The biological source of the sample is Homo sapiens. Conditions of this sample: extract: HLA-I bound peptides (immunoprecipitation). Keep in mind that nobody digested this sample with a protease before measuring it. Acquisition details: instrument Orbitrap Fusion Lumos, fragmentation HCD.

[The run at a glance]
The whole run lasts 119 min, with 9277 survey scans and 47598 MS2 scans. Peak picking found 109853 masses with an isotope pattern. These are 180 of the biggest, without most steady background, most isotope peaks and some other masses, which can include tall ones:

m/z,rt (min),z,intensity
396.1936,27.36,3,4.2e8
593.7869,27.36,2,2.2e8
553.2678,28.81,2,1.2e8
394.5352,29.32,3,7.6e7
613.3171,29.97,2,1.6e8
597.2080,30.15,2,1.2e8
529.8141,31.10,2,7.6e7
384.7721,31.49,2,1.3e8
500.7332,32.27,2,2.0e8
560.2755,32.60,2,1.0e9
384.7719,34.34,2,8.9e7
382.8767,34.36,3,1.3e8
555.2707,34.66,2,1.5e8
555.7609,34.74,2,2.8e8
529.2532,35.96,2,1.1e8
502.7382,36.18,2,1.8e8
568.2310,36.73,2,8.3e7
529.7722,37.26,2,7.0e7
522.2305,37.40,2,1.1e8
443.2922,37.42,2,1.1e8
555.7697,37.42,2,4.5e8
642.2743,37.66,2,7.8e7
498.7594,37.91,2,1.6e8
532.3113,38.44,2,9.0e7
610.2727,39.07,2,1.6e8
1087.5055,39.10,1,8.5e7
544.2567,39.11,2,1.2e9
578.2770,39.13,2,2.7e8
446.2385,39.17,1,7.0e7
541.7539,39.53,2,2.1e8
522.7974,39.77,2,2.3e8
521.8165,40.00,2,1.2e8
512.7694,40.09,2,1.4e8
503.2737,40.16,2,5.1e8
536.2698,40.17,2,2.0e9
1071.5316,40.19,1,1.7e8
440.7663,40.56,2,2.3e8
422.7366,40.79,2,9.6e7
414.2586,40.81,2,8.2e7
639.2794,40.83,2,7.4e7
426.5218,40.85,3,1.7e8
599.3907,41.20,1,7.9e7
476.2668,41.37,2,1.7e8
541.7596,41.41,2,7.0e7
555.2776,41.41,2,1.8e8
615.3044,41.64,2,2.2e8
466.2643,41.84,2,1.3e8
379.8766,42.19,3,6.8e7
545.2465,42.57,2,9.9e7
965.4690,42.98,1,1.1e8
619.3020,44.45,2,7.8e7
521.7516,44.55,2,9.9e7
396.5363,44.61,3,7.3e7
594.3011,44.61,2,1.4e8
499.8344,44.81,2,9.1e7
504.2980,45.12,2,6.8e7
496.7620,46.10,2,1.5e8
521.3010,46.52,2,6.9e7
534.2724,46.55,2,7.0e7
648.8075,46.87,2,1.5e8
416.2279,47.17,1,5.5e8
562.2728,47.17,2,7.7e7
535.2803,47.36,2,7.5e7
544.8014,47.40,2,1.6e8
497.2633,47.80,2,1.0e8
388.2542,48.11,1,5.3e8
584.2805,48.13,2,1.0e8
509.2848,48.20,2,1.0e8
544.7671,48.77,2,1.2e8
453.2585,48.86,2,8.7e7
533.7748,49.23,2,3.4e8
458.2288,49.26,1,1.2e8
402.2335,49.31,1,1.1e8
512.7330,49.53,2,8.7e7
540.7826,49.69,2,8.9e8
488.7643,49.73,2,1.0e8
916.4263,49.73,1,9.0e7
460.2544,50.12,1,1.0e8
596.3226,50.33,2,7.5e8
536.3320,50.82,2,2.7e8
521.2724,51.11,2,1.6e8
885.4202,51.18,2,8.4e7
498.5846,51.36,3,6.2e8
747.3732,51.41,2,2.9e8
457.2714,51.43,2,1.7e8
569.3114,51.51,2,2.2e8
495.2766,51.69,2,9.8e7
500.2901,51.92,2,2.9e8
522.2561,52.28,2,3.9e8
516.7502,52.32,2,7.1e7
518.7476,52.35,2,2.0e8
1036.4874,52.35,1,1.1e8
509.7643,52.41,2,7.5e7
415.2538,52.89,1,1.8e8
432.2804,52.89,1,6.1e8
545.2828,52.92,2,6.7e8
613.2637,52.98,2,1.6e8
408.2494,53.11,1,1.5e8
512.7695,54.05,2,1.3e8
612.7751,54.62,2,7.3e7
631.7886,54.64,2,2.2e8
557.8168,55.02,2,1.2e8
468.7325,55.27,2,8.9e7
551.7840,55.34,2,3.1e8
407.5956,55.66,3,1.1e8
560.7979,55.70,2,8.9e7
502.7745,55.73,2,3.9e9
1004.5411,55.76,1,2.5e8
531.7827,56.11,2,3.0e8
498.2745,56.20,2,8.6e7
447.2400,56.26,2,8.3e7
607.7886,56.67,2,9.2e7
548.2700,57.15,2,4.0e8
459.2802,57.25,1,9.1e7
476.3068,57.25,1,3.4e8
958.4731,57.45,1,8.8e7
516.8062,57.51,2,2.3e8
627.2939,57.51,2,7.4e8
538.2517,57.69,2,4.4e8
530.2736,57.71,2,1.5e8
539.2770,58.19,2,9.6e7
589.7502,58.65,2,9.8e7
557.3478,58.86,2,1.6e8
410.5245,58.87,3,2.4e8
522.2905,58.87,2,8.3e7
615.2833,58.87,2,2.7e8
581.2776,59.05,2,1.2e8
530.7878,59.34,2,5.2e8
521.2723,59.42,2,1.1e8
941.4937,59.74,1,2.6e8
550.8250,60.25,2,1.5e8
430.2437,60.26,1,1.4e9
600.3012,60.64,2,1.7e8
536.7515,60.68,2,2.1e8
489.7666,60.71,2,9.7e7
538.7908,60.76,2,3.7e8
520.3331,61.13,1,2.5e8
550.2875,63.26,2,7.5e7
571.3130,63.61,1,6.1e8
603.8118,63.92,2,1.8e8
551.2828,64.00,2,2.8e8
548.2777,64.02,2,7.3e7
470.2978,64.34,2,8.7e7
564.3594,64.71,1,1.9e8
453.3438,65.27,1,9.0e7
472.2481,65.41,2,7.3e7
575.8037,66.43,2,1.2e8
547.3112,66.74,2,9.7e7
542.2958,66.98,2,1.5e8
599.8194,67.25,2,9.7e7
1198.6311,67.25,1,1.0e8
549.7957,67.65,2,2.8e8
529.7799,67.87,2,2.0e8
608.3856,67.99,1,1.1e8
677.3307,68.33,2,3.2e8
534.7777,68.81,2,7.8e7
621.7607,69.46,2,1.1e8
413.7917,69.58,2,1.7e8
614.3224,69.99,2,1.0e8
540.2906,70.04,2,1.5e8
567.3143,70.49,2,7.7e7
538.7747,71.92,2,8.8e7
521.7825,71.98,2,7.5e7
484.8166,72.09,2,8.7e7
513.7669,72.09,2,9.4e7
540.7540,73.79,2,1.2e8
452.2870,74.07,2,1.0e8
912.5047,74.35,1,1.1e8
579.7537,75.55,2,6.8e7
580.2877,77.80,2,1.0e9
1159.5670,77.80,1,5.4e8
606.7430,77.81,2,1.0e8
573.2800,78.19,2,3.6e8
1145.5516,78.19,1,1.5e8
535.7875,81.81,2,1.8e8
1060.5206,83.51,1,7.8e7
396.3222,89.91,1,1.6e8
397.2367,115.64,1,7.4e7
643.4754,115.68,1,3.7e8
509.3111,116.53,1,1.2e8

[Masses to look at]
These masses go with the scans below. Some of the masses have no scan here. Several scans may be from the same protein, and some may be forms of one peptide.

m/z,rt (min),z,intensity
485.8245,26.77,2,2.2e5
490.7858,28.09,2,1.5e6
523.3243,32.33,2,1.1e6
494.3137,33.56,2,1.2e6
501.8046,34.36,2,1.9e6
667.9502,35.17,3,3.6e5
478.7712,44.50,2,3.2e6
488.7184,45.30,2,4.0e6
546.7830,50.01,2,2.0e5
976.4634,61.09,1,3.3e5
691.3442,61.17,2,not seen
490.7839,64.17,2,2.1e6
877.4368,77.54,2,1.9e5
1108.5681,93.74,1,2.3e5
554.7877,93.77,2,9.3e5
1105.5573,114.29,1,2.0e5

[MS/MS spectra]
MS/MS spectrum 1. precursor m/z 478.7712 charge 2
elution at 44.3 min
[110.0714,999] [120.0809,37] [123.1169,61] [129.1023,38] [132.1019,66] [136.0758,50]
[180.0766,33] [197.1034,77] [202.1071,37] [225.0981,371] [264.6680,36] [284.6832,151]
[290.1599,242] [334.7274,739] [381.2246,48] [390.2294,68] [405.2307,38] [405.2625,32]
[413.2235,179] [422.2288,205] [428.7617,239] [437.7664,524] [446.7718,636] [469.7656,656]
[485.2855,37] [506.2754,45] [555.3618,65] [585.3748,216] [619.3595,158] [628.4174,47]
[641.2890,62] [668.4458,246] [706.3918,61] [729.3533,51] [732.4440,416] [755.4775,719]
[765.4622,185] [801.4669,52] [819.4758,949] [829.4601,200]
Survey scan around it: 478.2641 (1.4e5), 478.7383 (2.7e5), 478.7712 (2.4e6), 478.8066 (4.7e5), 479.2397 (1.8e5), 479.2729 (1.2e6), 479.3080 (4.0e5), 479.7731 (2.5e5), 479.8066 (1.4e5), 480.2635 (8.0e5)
Ion assignments: 132.1019 y1; 506.2754 y4; 619.3595 y5; 732.4440 y6; 819.4758 y7; 225.0981 b2; 413.2235 b7^2; 555.3618 y5-64; 668.4458 y6-64; 755.4775 y7-64; 801.4669 y7-18; 197.1034 a2; 446.7718 parent-64^2; 469.7656 parent-18^2; 110.0714 imm. H
Possible sequences:
* HSLIRAM[Oxidation]L - high

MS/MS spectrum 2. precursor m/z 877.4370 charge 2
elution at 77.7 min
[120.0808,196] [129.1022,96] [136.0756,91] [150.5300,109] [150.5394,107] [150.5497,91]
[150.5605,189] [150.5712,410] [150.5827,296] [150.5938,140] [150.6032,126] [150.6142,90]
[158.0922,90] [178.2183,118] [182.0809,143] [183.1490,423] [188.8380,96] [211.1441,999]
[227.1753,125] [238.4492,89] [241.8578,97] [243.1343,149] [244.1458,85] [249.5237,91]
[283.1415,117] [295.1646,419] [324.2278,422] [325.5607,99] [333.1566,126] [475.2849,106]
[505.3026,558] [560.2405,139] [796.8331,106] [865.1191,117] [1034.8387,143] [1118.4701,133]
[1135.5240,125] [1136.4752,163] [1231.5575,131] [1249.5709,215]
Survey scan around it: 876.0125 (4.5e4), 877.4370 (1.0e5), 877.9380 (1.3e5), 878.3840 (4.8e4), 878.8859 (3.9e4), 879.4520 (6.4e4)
Ion assignments: 182.0809 y1; 295.1646 y2; 505.3026 y4; 333.1566 b3; 1136.4752 b10; 1249.5709 b11; 1118.4701 b10-18; 1231.5575 b11-18; 158.0922 a2; 324.2278 int. IPL; 120.0808 imm. F; 136.0756 imm. Y
Possible sequences:
* NAFEESKDNTIPLLY - fairly high

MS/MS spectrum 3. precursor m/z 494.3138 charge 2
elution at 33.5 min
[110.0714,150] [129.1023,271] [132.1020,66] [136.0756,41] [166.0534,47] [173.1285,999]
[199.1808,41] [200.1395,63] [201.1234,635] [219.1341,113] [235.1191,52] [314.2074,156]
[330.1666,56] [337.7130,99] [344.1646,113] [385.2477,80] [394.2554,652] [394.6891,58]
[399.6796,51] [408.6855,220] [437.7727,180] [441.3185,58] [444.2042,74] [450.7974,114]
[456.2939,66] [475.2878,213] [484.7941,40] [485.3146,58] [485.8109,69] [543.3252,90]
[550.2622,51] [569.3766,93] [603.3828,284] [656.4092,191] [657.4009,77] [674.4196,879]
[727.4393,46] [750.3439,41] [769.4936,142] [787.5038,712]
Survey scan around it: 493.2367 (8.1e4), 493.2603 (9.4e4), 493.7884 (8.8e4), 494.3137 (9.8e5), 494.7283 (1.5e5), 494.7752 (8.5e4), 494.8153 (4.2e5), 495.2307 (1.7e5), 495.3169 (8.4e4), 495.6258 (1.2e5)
Ion assignments: 132.1020 y1; 219.1341 y2; 475.2878 y4; 603.3828 y5; 674.4196 y6; 337.7130 y6^2; 787.5038 y7; 394.2554 y7^2; 450.7974 y8^2; 201.1234 b2; 314.2074 b3; 385.2477 b4; 769.4936 b7; 330.1666 y3-17; 656.4092 y6-18; 173.1285 a2; 200.1395 int. AK; 441.3185 int. IAKK; 456.2939 int. AKKQ
Possible sequences:
* SLIAKKQSL - high

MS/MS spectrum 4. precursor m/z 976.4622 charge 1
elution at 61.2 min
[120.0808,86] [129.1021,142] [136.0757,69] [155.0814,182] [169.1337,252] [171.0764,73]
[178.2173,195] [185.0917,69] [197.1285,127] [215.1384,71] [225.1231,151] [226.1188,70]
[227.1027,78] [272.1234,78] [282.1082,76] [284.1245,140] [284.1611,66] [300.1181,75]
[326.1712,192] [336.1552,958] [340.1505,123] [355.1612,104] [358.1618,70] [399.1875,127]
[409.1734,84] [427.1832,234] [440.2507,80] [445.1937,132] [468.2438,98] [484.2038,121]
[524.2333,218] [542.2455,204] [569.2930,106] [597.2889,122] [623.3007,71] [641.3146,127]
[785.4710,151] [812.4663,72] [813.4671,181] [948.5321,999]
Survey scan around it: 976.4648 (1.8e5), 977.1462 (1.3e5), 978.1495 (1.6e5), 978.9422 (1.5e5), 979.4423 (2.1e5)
Ion assignments: 336.1552 y3; 358.1618 b3; 445.1937 b4; 542.2455 b5; 641.3146 b6; 427.1832 b4-18; 524.2333 b5-18; 623.3007 b6-18; 215.1384 a2; 282.1082 int. DSP-18; 284.1611 int. SPV; 300.1181 int. DSP; 399.1875 int. DSPV; 136.0757 imm. Y
Possible sequences:
* ELDSPVPGY - high

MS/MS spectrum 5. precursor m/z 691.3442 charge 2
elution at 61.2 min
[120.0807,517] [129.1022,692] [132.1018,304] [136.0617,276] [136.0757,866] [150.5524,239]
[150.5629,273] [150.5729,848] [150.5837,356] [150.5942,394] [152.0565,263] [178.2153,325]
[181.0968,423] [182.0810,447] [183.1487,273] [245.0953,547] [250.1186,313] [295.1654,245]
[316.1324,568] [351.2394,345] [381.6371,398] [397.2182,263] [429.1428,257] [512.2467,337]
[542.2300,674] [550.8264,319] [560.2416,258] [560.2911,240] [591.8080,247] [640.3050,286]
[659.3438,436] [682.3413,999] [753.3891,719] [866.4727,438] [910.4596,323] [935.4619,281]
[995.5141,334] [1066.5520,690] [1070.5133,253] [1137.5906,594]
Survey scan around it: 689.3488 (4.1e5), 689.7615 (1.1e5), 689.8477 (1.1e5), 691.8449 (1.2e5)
Ion assignments: 132.1018 y1; 397.2182 y3; 512.2467 y4; 640.3050 y5; 753.3891 y6; 866.4727 y7; 995.5141 y8; 1066.5520 y9; 1137.5906 y10; 245.0953 b2; 316.1324 b3; 560.2911 y10-18^2; 181.0968 b2-64; 659.3438 parent-64^2; 682.3413 parent-18^2
Possible sequences:
* M[Oxidation]PAAELLQDHQL - high

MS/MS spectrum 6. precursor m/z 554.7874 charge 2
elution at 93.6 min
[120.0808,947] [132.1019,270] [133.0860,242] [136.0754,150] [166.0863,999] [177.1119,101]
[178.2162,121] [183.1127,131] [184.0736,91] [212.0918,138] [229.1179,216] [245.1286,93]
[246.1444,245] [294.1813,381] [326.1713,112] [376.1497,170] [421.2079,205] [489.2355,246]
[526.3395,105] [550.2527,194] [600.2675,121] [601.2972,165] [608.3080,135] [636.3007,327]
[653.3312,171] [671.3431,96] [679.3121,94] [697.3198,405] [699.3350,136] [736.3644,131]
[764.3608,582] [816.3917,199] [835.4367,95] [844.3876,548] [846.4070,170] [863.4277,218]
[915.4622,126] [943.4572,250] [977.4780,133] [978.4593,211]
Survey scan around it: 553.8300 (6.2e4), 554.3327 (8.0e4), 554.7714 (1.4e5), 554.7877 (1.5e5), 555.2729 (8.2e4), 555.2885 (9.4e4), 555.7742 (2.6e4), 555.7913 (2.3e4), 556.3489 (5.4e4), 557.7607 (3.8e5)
Ion assignments: 132.1019 y1; 246.1444 y2; 376.1497 b3; 489.2355 b4; 636.3007 b5; 764.3608 b6; 863.4277 b7; 977.4780 b8; 229.1179 y2-17; 846.4070 b7-17; 608.3080 a5; 736.3644 a6; 835.4367 a7; 326.1713 int. PDL; 601.2972 int. PDLFQ; 120.0808 imm. F; 136.0754 imm. Y
Possible sequences:
* YPDLFQVNL - high

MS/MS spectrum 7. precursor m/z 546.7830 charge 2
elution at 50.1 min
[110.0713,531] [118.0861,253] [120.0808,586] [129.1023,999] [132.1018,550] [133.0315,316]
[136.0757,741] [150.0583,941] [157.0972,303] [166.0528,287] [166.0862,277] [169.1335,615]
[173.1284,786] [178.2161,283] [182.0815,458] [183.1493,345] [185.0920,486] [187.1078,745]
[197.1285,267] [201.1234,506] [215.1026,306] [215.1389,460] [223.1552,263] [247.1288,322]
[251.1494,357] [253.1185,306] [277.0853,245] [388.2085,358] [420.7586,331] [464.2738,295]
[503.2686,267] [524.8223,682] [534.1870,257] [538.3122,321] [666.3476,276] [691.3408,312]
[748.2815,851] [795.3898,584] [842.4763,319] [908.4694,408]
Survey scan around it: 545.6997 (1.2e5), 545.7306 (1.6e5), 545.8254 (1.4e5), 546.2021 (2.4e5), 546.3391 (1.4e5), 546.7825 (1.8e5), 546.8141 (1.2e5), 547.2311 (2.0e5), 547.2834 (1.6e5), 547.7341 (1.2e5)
Ion assignments: 132.1018 y1; 666.3476 y5; 795.3898 y6; 908.4694 y7; 503.2686 y8^2; 185.0920 b2; 157.0972 a2; 136.0757 imm. Y
Possible sequences:
* SPIEYQDKL - fairly high

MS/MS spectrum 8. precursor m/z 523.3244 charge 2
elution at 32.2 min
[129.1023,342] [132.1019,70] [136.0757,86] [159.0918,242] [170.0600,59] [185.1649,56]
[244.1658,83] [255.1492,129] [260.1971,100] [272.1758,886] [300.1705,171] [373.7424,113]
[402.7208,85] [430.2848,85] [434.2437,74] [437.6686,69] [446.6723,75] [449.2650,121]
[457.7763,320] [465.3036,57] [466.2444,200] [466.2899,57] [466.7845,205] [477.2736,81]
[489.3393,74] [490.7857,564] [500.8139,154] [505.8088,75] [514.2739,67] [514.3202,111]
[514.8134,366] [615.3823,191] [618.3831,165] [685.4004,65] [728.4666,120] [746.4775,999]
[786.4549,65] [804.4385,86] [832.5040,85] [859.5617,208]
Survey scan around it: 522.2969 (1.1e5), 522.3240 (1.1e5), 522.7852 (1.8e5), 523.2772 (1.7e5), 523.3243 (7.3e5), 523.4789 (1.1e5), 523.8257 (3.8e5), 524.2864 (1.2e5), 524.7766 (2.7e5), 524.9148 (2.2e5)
Ion assignments: 132.1019 y1; 260.1971 y2; 489.3393 y4; 618.3831 y5; 746.4775 y6; 373.7424 y6^2; 859.5617 y7; 430.2848 y7^2; 300.1705 b2; 685.4004 b5; 786.4549 b6; 457.7763 b7^2; 728.4666 y6-18; 449.2650 b7-17^2; 272.1758 a2; 514.3202 parent-18^2; 514.8134 parent-17^2; 159.0918 imm. W
Possible sequences:
* WIKEKTKL - high

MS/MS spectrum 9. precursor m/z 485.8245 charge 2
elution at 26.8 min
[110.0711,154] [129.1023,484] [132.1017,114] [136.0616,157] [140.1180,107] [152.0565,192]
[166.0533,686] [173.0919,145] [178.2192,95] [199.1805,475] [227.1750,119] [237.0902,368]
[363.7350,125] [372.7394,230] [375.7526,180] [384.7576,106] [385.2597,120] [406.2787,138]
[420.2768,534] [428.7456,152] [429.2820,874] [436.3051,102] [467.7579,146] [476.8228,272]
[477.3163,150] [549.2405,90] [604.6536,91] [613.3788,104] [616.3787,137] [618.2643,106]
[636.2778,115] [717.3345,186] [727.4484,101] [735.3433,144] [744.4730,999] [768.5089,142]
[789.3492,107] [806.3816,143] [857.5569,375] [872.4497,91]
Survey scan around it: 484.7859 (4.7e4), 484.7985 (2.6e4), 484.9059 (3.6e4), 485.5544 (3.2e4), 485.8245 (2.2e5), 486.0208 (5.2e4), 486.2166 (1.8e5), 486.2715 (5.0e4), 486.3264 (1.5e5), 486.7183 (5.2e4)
Ion assignments: 132.1017 y1; 616.3787 y5; 744.4730 y6; 372.7394 y6^2; 857.5569 y7; 429.2820 y7^2; 227.1750 b2; 768.5089 b6; 384.7576 b6^2; 420.2768 b7^2; 727.4484 y6-17; 363.7350 y6-18^2; 375.7526 b6-18^2; 199.1805 a2; 476.8228 parent-18^2
Possible sequences:
* LLKRKEAL - fairly high
* IIKVSRAAI - very low

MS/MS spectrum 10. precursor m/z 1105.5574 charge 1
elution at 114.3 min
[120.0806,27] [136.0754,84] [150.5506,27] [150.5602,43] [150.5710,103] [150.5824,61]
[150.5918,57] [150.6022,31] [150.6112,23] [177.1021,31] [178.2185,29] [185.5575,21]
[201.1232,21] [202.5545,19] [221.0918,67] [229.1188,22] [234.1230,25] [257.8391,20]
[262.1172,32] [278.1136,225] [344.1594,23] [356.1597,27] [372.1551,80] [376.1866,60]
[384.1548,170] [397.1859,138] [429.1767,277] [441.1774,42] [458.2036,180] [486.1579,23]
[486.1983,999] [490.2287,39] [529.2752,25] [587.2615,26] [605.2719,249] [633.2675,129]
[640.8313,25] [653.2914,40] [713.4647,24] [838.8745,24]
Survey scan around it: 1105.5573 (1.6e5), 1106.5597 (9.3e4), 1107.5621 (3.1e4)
Ion assignments: 372.1551 b3; 429.1767 b4; 486.1983 b5; 633.2675 b6; 344.1594 a3; 458.2036 a5; 605.2719 a6; 201.1232 int. LD-28; 221.0918 int. YG; 229.1188 int. LD; 262.1172 int. GGF; 278.1136 int. YGG; 376.1866 int. FLD; 120.0806 imm. F; 136.0754 imm. Y
Possible sequences:
* [Gln->pyro-Glu]-QPYGGFLDIL - medium

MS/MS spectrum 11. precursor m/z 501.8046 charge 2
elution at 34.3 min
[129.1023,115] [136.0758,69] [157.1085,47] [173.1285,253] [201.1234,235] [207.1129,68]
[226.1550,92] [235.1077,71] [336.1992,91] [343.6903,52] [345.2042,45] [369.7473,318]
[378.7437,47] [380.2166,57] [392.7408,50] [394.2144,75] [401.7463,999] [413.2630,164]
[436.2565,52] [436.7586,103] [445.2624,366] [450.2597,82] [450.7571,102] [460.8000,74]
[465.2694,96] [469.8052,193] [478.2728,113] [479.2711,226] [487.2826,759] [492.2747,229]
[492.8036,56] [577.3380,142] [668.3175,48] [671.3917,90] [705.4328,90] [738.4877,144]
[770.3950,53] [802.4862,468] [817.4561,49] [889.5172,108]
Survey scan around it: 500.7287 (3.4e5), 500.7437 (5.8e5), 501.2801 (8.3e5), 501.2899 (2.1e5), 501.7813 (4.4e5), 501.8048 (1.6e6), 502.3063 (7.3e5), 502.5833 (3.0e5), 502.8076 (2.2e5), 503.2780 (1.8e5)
Ion assignments: 478.2728 y4; 577.3380 y5; 705.4328 y6; 802.4862 y7; 401.7463 y7^2; 889.5172 y8; 445.2624 y8^2; 201.1234 b2; 436.2565 b8^2; 738.4877 y7-64; 369.7473 y7-64^2; 413.2630 y8-64^2; 173.1285 a2; 469.8052 parent-64^2; 492.8036 parent-18^2; 226.1550 int. PK; 671.3917 int. PKVKM[Oxidation]A
Possible sequences:
* ISPKVKM[Oxidation]AL - high

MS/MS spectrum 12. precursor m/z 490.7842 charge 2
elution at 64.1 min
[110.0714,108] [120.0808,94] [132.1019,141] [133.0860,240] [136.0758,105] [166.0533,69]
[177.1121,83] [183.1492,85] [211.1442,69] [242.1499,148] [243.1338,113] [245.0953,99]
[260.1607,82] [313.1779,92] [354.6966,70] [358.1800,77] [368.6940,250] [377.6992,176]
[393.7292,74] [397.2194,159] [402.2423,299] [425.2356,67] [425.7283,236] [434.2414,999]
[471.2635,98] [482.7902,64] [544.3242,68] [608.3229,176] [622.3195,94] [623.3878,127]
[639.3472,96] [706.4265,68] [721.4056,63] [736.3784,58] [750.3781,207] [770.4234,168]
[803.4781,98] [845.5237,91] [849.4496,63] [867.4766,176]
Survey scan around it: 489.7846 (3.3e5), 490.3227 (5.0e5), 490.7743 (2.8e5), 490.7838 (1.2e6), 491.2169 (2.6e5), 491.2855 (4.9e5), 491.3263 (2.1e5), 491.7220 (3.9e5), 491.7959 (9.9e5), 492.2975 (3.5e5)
Ion assignments: 132.1019 y1; 260.1607 y2; 397.2194 y3; 623.3878 y5; 770.4234 y6; 867.4766 y7; 434.2414 y7^2; 211.1442 b2; 358.1800 b3; 471.2635 b4; 721.4056 b6; 425.2356 b7^2; 242.1499 y2-18; 243.1338 y2-17; 706.4265 y6-64; 803.4781 y7-64; 402.2423 y7-64^2; 425.7283 y7-17^2; 183.1492 a2; 245.0953 int. PM[Oxidation]; 608.3229 int. PM[Oxidation]IIH; 736.3784 int. PM[Oxidation]IIHQ; 110.0714 imm. H
Possible sequences:
* IPM[Oxidation]IIHQL - high

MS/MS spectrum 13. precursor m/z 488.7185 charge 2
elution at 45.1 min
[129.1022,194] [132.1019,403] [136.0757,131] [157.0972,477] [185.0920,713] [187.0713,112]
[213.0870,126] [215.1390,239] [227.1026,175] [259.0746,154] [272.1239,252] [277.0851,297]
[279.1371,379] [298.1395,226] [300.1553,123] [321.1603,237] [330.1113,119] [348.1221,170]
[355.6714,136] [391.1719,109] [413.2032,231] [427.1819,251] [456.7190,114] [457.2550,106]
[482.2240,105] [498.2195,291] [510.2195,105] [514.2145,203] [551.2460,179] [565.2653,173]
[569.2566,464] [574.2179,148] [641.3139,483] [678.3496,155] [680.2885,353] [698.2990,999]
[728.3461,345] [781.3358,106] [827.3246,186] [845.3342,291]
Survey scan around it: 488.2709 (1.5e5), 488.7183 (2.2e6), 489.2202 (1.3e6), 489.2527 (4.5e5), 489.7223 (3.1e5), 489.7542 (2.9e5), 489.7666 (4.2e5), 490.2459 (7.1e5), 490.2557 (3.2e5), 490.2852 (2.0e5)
Ion assignments: 132.1019 y1; 279.1371 y2; 185.0920 b2; 272.1239 b3; 498.2195 b5; 569.2566 b6; 698.2990 b7; 845.3342 b8; 215.1390 y2-64; 641.3139 y6-64; 728.3461 y7-64; 551.2460 b6-18; 680.2885 b7-18; 781.3358 b8-64; 827.3246 b8-18; 157.0972 a2; 456.7190 parent-64^2; 227.1026 int. PE; 259.0746 int. EM[Oxidation]-18; 277.0851 int. EM[Oxidation]; 298.1395 int. PEA; 330.1113 int. AEM[Oxidation]-18; 348.1221 int. AEM[Oxidation]; 427.1819 int. PEAE; 482.2240 int. PSPEA; 574.2179 int. PEAEM[Oxidation]
Possible sequences:
* SPSPEAEM[Oxidation]L - high

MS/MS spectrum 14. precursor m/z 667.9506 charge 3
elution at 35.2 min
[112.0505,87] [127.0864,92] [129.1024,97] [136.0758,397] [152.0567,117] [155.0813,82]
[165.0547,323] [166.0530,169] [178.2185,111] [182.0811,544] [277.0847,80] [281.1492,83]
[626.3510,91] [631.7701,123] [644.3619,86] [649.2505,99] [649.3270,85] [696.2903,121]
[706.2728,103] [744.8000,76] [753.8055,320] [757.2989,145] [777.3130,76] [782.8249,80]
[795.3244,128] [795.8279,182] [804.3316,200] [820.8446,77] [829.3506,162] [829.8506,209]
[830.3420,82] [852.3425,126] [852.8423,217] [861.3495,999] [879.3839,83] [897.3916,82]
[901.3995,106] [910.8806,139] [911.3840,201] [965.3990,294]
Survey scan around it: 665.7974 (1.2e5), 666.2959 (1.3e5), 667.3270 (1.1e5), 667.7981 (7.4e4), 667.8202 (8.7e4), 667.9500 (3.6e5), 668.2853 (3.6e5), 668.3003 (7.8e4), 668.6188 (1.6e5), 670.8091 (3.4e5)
Ion assignments: 182.0811 y1; 281.1492 y2; 965.3990 b8; 631.7701 b11^2; 696.2903 b12^2; 753.8055 b13^2; 804.3316 b14^2; 861.3495 b15^2; 910.8806 b16^2; 901.3995 b8-64; 744.8000 b13-18^2; 795.3244 b14-18^2; 852.8423 b15-17^2; 136.0758 imm. Y; 795.8279 b14-18^2 iso1; 911.3840 b16^2 iso1
Possible sequences:
* SDSERKM[Oxidation]DPAEEDTNVY - fairly high

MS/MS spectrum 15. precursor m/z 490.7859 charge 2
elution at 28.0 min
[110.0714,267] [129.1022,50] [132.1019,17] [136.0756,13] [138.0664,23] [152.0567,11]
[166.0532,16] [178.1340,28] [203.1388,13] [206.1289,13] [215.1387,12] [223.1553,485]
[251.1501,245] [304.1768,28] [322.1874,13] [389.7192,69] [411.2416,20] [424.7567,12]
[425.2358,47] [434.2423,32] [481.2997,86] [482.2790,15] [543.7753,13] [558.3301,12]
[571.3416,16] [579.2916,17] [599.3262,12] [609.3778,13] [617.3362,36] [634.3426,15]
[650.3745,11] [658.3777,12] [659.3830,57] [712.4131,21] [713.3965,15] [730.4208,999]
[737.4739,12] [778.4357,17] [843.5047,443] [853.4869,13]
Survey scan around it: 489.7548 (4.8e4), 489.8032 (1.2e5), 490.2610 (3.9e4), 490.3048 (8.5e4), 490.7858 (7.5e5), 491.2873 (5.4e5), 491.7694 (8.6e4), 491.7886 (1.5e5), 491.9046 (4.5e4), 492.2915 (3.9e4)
Ion assignments: 132.1019 y1; 203.1388 y2; 558.3301 y5; 659.3830 y6; 730.4208 y7; 843.5047 y8; 251.1501 b2; 322.1874 b3; 650.3745 b6; 778.4357 b7; 389.7192 b7^2; 425.2358 b8^2; 712.4131 y7-18; 713.3965 y7-17; 304.1768 b3-18; 223.1553 a2; 110.0714 imm. H
Possible sequences:
* HIATRAQAI - high

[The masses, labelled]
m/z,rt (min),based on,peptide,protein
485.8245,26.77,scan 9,LLKRKEAL,AFAP1
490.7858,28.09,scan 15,HIATRAQAI,PIKFYVE
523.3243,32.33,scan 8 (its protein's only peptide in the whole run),WIKEKTKL,F9 (rests on one peptide)
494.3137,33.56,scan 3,SLIAKKQSL,PIKFYVE
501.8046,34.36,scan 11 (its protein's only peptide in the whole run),ISPKVKM[Oxidation]AL,RAD21 (rests on one peptide)
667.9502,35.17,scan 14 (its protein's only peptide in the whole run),SDSERKM[Oxidation]DPAEEDTNVY,SDC2 (rests on one peptide)
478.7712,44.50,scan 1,HSLIRAM[Oxidation]L,GAK
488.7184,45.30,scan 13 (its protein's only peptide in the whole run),SPSPEAEM[Oxidation]L,INMT (rests on one peptide)
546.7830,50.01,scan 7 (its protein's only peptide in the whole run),SPIEYQDKL,VEPH1 (rests on one peptide)
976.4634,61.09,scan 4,ELDSPVPGY,PIKFYVE
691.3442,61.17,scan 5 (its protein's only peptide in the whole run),M[Oxidation]PAAELLQDHQL,KIAA2013 (rests on one peptide)
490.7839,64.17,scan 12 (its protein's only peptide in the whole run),IPM[Oxidation]IIHQL,KPNA3 (rests on one peptide)
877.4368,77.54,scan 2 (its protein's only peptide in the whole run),NAFEESKDNTIPLLY,CEP20 (rests on one peptide)
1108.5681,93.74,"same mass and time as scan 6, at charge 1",YPDLFQVNL,GAK
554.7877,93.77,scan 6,YPDLFQVNL,GAK
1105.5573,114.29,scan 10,[Gln->pyro-Glu]-QPYGGFLDIL (uncertain),"GAK, if the peptide is right"

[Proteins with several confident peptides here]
- Scans 1 and 6: 2 peptides of Cyclin-G-associated kinase (GAK, O14976). These scans cover residues 289-296 and 697-705 of its 1311 residues. Scan 10 may belong here too.
- Scans 3, 4 and 15: 3 peptides of 1-phosphatidylinositol 3-phosphate 5-kinase (PIKFYVE, Q9Y2I7). These scans cover residues 399-407, 1298-1306 and 1489-1497 of its 2098 residues.